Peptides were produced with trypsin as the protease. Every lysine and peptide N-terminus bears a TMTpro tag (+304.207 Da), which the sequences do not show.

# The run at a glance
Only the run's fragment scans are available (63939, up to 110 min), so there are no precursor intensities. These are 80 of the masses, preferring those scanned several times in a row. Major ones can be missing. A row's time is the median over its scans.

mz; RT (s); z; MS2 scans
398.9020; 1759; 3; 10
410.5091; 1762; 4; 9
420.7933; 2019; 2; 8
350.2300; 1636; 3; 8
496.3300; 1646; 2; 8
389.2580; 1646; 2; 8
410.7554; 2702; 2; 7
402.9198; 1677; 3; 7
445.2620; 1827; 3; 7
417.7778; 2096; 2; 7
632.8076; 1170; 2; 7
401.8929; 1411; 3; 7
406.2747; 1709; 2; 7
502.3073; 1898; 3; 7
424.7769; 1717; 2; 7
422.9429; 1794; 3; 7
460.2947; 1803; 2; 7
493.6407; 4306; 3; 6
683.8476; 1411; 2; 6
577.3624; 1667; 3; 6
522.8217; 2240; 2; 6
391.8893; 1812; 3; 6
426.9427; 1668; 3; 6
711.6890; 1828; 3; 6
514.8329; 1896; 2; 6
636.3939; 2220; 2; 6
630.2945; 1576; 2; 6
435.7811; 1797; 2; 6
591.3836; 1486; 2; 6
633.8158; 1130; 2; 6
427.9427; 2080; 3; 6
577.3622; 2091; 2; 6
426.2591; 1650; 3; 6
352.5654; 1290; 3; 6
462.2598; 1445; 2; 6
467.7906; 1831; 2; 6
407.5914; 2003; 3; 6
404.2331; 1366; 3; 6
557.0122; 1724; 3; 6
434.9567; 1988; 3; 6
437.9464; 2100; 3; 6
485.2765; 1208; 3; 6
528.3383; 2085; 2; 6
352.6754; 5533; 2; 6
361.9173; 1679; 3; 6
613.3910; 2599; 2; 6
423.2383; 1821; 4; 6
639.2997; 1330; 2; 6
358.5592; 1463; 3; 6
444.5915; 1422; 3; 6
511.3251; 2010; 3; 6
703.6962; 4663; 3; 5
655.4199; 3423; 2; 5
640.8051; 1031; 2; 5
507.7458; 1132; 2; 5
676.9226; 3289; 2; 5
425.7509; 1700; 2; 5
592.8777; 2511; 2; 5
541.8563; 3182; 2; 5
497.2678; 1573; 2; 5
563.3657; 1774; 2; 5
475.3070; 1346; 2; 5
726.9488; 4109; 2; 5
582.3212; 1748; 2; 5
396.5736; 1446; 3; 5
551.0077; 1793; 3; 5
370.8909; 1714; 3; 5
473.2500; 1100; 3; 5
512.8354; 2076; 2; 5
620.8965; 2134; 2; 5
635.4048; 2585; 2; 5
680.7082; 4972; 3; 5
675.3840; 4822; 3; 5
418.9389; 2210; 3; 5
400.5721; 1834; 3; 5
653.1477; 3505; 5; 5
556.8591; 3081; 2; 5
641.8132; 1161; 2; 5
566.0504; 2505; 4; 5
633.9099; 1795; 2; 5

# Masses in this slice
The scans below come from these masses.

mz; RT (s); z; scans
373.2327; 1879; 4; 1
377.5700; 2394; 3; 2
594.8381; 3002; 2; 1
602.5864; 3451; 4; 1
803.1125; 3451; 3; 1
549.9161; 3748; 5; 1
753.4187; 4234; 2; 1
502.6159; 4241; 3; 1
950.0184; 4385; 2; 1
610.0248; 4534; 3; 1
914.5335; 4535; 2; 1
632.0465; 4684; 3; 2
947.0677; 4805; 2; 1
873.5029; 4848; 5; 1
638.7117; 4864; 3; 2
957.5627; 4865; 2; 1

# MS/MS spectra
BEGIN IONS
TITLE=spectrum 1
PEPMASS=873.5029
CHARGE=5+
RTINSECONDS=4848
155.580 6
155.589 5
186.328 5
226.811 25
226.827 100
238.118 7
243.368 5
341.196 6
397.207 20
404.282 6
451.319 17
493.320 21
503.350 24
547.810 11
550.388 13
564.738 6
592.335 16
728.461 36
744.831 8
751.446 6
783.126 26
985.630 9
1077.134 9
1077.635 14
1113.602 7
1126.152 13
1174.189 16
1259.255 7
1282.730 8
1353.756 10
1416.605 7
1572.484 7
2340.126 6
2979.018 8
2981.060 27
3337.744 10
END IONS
Assignment: VVPGAPASEAVAPVAEVPAPPPPKPEPSMPPAAVVK
How sure: fairly confident, 90%
Identified fragments: 451.319 [y1] | 550.388 [y2] | 985.630 [y7] | 493.320 [y7^2+] | 1077.134 [y15^2+] | 1174.189 [y17^2+] | 783.126 [y17^3+] | 404.282 [b1] | 503.350 [b2] | 728.461 [b5] | 1282.730 [b11] | 1353.756 [b12] | 397.207 [internal-PVAE] | 1077.635 [y15^2+ isotope]

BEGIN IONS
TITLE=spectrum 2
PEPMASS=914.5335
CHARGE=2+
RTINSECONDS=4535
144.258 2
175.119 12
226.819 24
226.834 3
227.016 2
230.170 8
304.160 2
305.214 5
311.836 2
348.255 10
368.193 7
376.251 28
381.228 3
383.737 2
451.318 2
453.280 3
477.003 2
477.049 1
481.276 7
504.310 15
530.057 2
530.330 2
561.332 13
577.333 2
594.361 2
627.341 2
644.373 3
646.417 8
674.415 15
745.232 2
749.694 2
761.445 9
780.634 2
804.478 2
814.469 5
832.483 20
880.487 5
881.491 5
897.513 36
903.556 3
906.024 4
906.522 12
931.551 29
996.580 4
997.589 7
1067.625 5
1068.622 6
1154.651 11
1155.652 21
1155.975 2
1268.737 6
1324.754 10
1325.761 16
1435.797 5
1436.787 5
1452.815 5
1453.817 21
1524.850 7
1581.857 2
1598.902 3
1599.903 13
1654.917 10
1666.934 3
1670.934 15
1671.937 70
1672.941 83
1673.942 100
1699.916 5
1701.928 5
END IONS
Assignment: AQGISAVPGVNLIER
How sure: confident, 99%
Identified fragments: 175.119 [y1] | 304.160 [y2] | 530.330 [y4] | 644.373 [y5] | 897.513 [y8] | 996.580 [y9] | 1067.625 [y10] | 1154.651 [y11] | 1324.754 [y13] | 1452.815 [y14] | 376.251 [b1] | 504.310 [b2] | 561.332 [b3] | 674.415 [b4] | 761.445 [b5] | 832.483 [b6] | 931.551 [b7] | 627.341 [y5-NH3] | 880.487 [y8-NH3] | 1435.797 [y14-NH3] | 814.469 [b6-H2O] | 348.255 [a1] | 646.417 [a4] | 903.556 [a7] | 906.024 [precursor-NH3^2+] | 368.193 [internal-PGVN] | 481.276 [internal-PGVNL] | 594.361 [internal-PGVNLI] | 305.214 [cleaved tag] | 881.491 [y8-NH3 isotope] | 1068.622 [y10 isotope] | 1325.761 [y13 isotope]

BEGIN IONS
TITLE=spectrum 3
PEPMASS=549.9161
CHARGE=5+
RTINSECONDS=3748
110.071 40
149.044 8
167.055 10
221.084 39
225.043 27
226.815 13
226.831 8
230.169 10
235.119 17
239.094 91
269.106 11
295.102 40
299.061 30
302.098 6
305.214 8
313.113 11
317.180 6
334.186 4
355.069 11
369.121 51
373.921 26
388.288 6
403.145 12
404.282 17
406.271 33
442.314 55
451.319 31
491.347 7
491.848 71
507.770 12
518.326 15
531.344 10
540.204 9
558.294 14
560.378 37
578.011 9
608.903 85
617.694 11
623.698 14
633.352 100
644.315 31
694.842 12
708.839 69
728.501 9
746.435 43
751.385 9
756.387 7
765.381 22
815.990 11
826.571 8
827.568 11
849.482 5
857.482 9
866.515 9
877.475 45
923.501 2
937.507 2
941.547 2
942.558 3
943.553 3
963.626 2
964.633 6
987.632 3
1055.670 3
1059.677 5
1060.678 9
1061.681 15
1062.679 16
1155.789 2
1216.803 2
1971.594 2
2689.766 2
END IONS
Assignment: VNDIMHTGDEIPHVKK
How sure: confident, 99%
Identified fragments: 451.319 [y1] | 442.314 [y2^2+] | 491.848 [y3^2+] | 560.378 [y4^2+] | 373.921 [y4^3+] | 1216.803 [y5] | 608.903 [y5^2+] | 406.271 [y5^3+] | 815.990 [y9^2+] | 866.515 [y10^2+] | 578.011 [y10^3+] | 623.698 [y11^3+] | 404.282 [b1] | 518.326 [b2] | 633.352 [b3] | 746.435 [b4] | 877.475 [b5] | 507.770 [b6^2+] | 558.294 [b7^2+] | 644.315 [b9^2+] | 708.839 [b10^2+] | 765.381 [b11^2+] | 849.482 [a5] | 235.119 [internal-PH] | 269.106 [internal-MH] | 302.098 [internal-GDE] | 334.186 [internal-PHV] | 403.145 [internal-TGDE] | 110.071 [imm. H] | 305.214 [cleaved tag]

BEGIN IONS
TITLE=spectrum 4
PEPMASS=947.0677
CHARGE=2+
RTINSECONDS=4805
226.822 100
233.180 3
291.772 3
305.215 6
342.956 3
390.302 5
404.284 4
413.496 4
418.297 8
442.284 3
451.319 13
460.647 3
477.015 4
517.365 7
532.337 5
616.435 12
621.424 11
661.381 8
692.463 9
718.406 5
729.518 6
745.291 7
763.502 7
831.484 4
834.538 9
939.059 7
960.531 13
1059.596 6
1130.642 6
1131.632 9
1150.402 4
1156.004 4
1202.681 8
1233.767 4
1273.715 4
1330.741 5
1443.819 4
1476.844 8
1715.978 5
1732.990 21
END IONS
Assignment: LNEGLEVAAAGLK
How sure: confident, 99%
Identified fragments: 451.319 [y1] | 621.424 [y3] | 692.463 [y4] | 763.502 [y5] | 834.538 [y6] | 418.297 [b1] | 532.337 [b2] | 661.381 [b3] | 718.406 [b4] | 831.484 [b5] | 960.531 [b6] | 1059.596 [b7] | 1130.642 [b8] | 390.302 [a1] | 305.215 [cleaved tag]

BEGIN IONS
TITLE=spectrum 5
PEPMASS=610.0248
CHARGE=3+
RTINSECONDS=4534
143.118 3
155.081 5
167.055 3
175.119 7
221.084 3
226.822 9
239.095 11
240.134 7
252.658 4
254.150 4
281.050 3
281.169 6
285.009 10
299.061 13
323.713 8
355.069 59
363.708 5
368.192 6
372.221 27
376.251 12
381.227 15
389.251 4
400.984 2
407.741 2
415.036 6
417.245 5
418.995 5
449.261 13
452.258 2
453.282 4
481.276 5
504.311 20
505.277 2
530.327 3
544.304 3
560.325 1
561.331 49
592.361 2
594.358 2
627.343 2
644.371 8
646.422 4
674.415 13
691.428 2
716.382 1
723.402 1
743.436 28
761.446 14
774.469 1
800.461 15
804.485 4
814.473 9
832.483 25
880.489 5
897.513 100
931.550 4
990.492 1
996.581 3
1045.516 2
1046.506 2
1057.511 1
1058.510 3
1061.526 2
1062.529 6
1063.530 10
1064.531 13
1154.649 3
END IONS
Same neutral mass as scan 2, in a different charge state and at about the same time. The peaks in common include scan 2's b6, b7, y1, y4, y5, y8, y9 and y11.
Assignment: AQGISAVPGVNLIER
How sure: confident, 99%
Identified fragments: 175.119 [y1] | 417.245 [y3] | 530.327 [y4] | 644.371 [y5] | 743.436 [y6] | 372.221 [y6^2+] | 800.461 [y7] | 897.513 [y8] | 449.261 [y8^2+] | 996.581 [y9] | 1154.649 [y11] | 376.251 [b1] | 504.311 [b2] | 561.331 [b3] | 674.415 [b4] | 761.446 [b5] | 832.483 [b6] | 931.550 [b7] | 627.343 [y5-NH3] | 363.708 [y6-NH3^2+] | 880.489 [y8-NH3] | 544.304 [b3-NH3] | 814.473 [b6-H2O] | 646.422 [a4] | 804.485 [a6] | 155.081 [internal-PG] | 254.150 [internal-VPG] | 368.192 [internal-PGVN] | 481.276 [internal-PGVNL] | 594.358 [internal-PGVNLI]

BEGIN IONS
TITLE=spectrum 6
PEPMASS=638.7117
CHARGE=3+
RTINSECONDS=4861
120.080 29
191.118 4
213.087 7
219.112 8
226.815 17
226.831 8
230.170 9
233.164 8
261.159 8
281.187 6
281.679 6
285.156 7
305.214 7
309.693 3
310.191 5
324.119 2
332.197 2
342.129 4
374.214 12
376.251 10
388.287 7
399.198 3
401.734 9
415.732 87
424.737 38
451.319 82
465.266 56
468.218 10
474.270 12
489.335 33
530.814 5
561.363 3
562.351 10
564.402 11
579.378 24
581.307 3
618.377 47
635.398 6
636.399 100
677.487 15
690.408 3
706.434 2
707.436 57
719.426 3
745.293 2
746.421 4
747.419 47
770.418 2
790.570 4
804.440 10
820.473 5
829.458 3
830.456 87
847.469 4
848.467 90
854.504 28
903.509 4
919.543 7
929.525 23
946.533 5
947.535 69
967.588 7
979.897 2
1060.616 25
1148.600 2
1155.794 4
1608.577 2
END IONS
Assignment: ALEETVLFAGQK
How sure: confident, 99%
Identified fragments: 451.319 [y1] | 579.378 [y2] | 636.399 [y3] | 707.436 [y4] | 854.504 [y5] | 967.588 [y6] | 376.251 [b1] | 489.335 [b2] | 618.377 [b3] | 747.419 [b4] | 848.467 [b5] | 947.535 [b6] | 1060.616 [b7] | 561.363 [y2-H2O] | 562.351 [y2-NH3] | 281.679 [y2-NH3^2+] | 310.191 [y3-NH3^2+] | 690.408 [y4-NH3] | 830.456 [b5-H2O] | 929.525 [b6-H2O] | 719.426 [a4] | 820.473 [a5] | 919.543 [a6] | 191.118 [internal-FA-CO] | 219.112 [internal-FA] | 233.164 [internal-LF-CO] | 261.159 [internal-LF] | 332.197 [internal-LFA] | 120.080 [imm. F] | 305.214 [cleaved tag]

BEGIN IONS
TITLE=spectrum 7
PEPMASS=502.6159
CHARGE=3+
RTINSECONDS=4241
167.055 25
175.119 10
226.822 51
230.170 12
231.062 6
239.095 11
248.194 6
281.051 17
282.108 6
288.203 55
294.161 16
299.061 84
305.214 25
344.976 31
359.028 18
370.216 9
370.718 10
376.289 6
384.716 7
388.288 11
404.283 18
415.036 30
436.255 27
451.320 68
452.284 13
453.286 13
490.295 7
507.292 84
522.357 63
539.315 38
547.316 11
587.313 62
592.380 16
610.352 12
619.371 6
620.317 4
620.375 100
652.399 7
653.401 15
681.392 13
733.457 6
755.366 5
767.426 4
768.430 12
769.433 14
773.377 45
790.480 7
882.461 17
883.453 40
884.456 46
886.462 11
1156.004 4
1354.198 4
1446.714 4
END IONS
Assignment: MALIGEPSDLR
How sure: confident, 99%
Identified fragments: 175.119 [y1] | 288.203 [y2] | 587.313 [y5] | 294.161 [y5^2+] | 773.377 [y7] | 886.462 [y8] | 436.255 [b1] | 507.292 [b2] | 620.375 [b3] | 733.457 [b4] | 790.480 [b5] | 755.366 [y7-H2O] | 592.380 [a3] | 305.214 [cleaved tag]

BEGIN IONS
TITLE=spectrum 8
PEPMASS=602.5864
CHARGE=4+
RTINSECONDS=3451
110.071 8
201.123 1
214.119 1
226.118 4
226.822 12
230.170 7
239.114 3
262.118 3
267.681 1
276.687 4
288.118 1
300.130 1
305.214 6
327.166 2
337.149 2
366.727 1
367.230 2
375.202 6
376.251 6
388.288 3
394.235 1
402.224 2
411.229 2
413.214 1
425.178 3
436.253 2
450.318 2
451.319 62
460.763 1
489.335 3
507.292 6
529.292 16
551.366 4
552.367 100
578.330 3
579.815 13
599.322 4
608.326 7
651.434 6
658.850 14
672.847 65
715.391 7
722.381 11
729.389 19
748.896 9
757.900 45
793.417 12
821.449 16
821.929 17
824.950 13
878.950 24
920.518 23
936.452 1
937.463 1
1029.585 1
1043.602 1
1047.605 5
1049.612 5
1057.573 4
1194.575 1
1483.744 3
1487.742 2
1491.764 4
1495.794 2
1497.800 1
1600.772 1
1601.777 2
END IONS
Assignment: AMAGSVVHTGEIGAGNVTK
How sure: confident, 99%
Identified fragments: 451.319 [y1] | 552.367 [y2] | 276.687 [y2^2+] | 651.434 [y3] | 376.251 [b1] | 507.292 [b2] | 578.330 [b3] | 722.381 [b5] | 821.449 [b6] | 920.518 [b7] | 1057.573 [b8] | 529.292 [b8^2+] | 579.815 [b9^2+] | 608.326 [b10^2+] | 672.847 [b11^2+] | 729.389 [b12^2+] | 757.900 [b13^2+] | 793.417 [b14^2+] | 821.929 [b15^2+] | 878.950 [b16^2+] | 267.681 [y2-H2O^2+] | 599.322 [b10-H2O^2+] | 748.896 [b13-H2O^2+] | 1029.585 [a8] | 201.123 [internal-VT] | 214.119 [internal-NV] | 239.114 [internal-HT] | 288.118 [internal-TGE] | 300.130 [internal-GAGN] | 425.178 [internal-HTGE] | 110.071 [imm. H] | 305.214 [cleaved tag]

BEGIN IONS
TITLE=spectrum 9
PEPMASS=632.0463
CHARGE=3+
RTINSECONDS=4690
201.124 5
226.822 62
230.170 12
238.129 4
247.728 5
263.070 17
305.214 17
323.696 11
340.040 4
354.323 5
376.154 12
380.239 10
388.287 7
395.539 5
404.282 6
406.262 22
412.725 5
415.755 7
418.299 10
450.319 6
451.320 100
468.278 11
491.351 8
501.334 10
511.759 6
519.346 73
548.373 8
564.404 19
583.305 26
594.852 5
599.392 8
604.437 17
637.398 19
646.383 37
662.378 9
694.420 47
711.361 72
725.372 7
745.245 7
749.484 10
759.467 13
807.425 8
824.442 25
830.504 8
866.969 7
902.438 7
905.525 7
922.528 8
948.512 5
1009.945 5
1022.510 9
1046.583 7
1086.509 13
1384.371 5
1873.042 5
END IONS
Assignment: VNQLASEVNALK
How sure: confident, 99%
Identified fragments: 451.320 [y1] | 564.404 [y2] | 749.484 [y4] | 404.282 [b1] | 646.383 [b3] | 759.467 [b4] | 830.504 [b5] | 1046.583 [b7] | 305.214 [cleaved tag]
Probably co-isolated: YDQLM[Oxidation]DLGWK, 3+, precursor 631.67. Ions: 583.305 [b2] | 637.398 [y2] | 694.420 [y3] | 711.361 [b3] | 824.442 [b4] | 922.528 [y5] | 1086.509 [b6]

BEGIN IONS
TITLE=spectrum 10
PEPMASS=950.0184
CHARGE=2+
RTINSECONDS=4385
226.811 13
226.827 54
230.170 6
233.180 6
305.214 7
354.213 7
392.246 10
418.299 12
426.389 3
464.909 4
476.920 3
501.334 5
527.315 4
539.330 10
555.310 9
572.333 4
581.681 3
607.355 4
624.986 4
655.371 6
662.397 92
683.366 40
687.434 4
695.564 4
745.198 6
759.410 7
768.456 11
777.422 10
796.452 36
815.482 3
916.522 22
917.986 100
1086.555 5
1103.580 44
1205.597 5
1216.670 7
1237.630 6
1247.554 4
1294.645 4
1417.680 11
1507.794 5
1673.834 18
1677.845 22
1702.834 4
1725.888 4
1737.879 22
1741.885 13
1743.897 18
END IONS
Assignment: SYQIPAGTN[Deamidated]GLFVAR
How sure: confident, 99%
Identified fragments: 662.397 [y6] | 777.422 [y7] | 1103.580 [y11] | 1216.670 [y12] | 1507.794 [y14] | 392.246 [b1] | 555.310 [b2] | 683.366 [b3] | 796.452 [b4] | 1237.630 [b9] | 1294.645 [b10] | 1086.555 [y11-NH3] | 527.315 [a2] | 655.371 [a3] | 768.456 [a4] | 305.214 [cleaved tag]

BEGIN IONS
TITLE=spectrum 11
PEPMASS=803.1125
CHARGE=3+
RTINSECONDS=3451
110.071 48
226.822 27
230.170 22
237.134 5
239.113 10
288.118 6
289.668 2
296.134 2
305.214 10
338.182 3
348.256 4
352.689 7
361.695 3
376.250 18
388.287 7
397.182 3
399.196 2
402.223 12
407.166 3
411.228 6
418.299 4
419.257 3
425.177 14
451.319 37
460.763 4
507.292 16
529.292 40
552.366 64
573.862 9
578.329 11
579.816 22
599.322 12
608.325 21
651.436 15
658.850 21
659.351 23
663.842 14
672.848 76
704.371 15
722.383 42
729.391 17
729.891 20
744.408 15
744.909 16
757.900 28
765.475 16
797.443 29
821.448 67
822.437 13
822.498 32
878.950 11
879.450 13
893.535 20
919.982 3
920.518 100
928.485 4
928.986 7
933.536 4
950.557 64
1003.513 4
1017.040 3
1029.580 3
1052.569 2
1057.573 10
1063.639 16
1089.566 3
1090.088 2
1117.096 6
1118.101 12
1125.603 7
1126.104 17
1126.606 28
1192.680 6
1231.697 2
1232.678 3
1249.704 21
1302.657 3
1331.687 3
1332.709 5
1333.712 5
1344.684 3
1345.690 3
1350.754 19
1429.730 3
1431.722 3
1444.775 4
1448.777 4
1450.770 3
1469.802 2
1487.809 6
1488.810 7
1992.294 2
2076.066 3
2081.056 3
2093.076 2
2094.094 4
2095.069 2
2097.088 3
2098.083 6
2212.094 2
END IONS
The same neutral mass as scan 8, at another charge and at about the same time. Shared peaks include scan 8's b10^2+, b11^2+, b12^2+, b13^2+, b16^2+, y1, y2 and y3.
Assignment: AMAGSVVHTGEIGAGNVTK
How sure: confident, 99%
Identified fragments: 451.319 [y1] | 552.366 [y2] | 651.436 [y3] | 765.475 [y4] | 822.498 [y5] | 893.535 [y6] | 950.557 [y7] | 1063.639 [y8] | 1192.680 [y9] | 1249.704 [y10] | 1350.754 [y11] | 1487.809 [y12] | 744.408 [y12^2+] | 376.250 [b1] | 507.292 [b2] | 578.329 [b3] | 722.383 [b5] | 821.448 [b6] | 920.518 [b7] | 1057.573 [b8] | 529.292 [b8^2+] | 579.816 [b9^2+] | 608.325 [b10^2+] | 1344.684 [b11] | 672.848 [b11^2+] | 729.391 [b12^2+] | 757.900 [b13^2+] | 878.950 [b16^2+] | 928.485 [b17^2+] | 933.536 [y7-NH3] | 1231.697 [y10-H2O] | 1232.678 [y10-NH3] | 1469.802 [y12-H2O] | 704.371 [b5-H2O] | 599.322 [b10-H2O^2+] | 663.842 [b11-H2O^2+] | 348.256 [a1] | 1029.580 [a8] | 797.443 [precursor-NH3^3+] | 237.134 [internal-VH] | 239.113 [internal-HT] | 288.118 [internal-TGE] | 296.134 [internal-HTG] | 338.182 [internal-VHT] | 425.177 [internal-HTGE] | 110.071 [imm. H] | 305.214 [cleaved tag] | 729.891 [b12^2+ isotope] | 744.909 [y12^2+ isotope] | 879.450 [b16^2+ isotope] | 928.986 [b17^2+ isotope] | 1345.690 [b11 isotope] | 1488.810 [y12 isotope]

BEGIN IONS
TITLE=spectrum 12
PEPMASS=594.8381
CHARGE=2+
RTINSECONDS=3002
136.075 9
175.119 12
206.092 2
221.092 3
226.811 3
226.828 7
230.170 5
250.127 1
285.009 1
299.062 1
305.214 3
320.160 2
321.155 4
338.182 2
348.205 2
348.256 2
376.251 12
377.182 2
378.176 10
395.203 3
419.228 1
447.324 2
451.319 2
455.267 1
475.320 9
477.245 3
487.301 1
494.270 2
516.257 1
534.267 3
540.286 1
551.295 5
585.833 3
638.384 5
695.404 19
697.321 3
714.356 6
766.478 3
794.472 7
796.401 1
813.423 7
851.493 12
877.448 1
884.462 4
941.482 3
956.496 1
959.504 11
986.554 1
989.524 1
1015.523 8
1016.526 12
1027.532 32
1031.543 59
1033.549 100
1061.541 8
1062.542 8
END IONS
Assignment: AVYGVGYR
How sure: confident, 99%
Identified fragments: 175.119 [y1] | 338.182 [y2] | 395.203 [y3] | 494.270 [y4] | 551.295 [y5] | 714.356 [y6] | 813.423 [y7] | 376.251 [b1] | 475.320 [b2] | 638.384 [b3] | 695.404 [b4] | 794.472 [b5] | 851.493 [b6] | 321.155 [y2-NH3] | 378.176 [y3-NH3] | 477.245 [y4-NH3] | 534.267 [y5-NH3] | 796.401 [y7-NH3] | 348.256 [a1] | 447.324 [a2] | 766.478 [a5] | 585.833 [precursor-H2O^2+] | 320.160 [internal-VYG] | 377.182 [internal-YGVG] | 419.228 [internal-VYGV] | 136.075 [imm. Y] | 305.214 [cleaved tag]

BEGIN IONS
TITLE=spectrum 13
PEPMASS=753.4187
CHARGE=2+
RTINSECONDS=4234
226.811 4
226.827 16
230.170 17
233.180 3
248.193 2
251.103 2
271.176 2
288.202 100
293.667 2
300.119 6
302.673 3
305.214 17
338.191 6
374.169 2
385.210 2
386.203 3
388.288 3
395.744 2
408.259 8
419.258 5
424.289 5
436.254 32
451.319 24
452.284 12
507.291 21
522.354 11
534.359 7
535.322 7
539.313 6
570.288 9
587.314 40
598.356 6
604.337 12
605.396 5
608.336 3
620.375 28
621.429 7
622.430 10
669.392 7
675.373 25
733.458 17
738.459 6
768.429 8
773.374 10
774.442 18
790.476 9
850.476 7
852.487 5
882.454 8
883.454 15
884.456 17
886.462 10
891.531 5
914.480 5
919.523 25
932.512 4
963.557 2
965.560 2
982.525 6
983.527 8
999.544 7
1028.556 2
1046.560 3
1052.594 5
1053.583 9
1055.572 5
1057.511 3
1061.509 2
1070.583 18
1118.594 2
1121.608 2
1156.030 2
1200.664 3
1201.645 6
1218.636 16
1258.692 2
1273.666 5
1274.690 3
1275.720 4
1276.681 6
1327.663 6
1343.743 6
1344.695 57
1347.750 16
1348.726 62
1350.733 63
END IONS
Same neutral mass as scan 7, in a different charge state and at about the same time. The peaks in common include that scan's b2, b3, b4, b5, y2, y5, y7 and y8.
Assignment: MALIGEPSDLR
How sure: confident, 99%
Identified fragments: 288.202 [y2] | 587.314 [y5] | 773.374 [y7] | 886.462 [y8] | 999.544 [y9] | 1070.583 [y10] | 436.254 [b1] | 507.291 [b2] | 620.375 [b3] | 733.458 [b4] | 790.476 [b5] | 919.523 [b6] | 1218.636 [b9] | 271.176 [y2-NH3] | 386.203 [y3-NH3] | 570.288 [y5-NH3] | 982.525 [y9-NH3] | 408.259 [a1] | 891.531 [a6] | 300.119 [internal-PSD] | 305.214 [cleaved tag]

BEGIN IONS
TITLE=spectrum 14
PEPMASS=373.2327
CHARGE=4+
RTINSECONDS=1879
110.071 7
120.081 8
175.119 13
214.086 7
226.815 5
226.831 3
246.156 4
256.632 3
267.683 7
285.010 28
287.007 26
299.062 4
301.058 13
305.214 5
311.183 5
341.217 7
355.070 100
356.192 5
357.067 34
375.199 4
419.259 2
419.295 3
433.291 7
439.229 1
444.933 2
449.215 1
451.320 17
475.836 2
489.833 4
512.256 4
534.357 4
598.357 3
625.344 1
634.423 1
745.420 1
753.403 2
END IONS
Assignment: KGALHEAR
How sure: fairly confident, 90%
Identified fragments: 175.119 [y1] | 246.156 [y2] | 375.199 [y3] | 512.256 [y4] | 256.632 [y4^2+] | 625.344 [y5] | 753.403 [y7] | 433.291 [b3^2+] | 489.833 [b4^2+] | 110.071 [imm. H] | 305.214 [cleaved tag]

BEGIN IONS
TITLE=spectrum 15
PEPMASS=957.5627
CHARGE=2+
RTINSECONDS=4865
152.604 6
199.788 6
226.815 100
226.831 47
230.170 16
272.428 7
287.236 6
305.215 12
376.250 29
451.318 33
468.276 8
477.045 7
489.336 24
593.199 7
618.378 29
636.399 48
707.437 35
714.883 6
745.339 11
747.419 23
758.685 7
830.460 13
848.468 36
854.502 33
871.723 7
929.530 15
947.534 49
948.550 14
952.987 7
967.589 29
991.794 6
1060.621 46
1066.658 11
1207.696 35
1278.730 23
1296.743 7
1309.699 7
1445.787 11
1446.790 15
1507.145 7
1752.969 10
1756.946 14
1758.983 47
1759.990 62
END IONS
Same neutral mass as scan 6, at another charge and at about the same time. Recurring here: that scan's b5, b6, b7, y1, y3, y4, y5 and y6.
Assignment: ALEETVLFAGQK
How sure: confident, 99%
Identified fragments: 451.318 [y1] | 636.399 [y3] | 707.437 [y4] | 854.502 [y5] | 967.589 [y6] | 1066.658 [y7] | 1296.743 [y9] | 376.250 [b1] | 489.336 [b2] | 618.378 [b3] | 747.419 [b4] | 848.468 [b5] | 947.534 [b6] | 1060.621 [b7] | 1207.696 [b8] | 1278.730 [b9] | 830.460 [b5-H2O] | 929.530 [b6-H2O] | 1445.787 [b11-H2O] | 1446.790 [b11-NH3] | 948.550 [precursor-H2O^2+] | 305.215 [cleaved tag]

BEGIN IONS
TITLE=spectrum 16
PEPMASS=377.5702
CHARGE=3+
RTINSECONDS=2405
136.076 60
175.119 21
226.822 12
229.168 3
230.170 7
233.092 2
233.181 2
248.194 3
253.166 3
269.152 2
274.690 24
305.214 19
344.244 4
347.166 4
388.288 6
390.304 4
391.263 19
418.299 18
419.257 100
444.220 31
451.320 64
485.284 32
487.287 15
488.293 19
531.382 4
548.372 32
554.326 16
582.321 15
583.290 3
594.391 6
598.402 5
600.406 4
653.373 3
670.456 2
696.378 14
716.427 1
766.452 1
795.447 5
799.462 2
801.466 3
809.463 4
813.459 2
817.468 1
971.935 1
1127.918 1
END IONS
Assignment: LIRPGDR
How sure: fairly confident, 95%
Identified fragments: 175.119 [y1] | 347.166 [y3] | 444.220 [y4] | 418.299 [b1] | 531.382 [b2] | 344.244 [b3^2+] | 583.290 [y5-NH3] | 696.378 [y6-NH3] | 670.456 [b3-NH3] | 390.304 [a1] | 305.214 [cleaved tag]

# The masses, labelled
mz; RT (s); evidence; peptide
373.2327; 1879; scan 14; KGALHEAR
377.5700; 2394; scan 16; LIRPGDR
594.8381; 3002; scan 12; AVYGVGYR
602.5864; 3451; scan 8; AMAGSVVHTGEIGAGNVTK
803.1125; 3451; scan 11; AMAGSVVHTGEIGAGNVTK
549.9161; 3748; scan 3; VNDIMHTGDEIPHVKK
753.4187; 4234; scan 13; MALIGEPSDLR
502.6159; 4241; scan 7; MALIGEPSDLR
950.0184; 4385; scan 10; SYQIPAGTN[Deamidated]GLFVAR
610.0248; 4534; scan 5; AQGISAVPGVNLIER
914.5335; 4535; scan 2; AQGISAVPGVNLIER
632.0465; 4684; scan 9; VNQLASEVNALK
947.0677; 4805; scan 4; LNEGLEVAAAGLK
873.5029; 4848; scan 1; VVPGAPASEAVAPVAEVPAPPPPKPEPSMPPAAVVK
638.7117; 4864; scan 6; ALEETVLFAGQK
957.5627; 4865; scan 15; ALEETVLFAGQK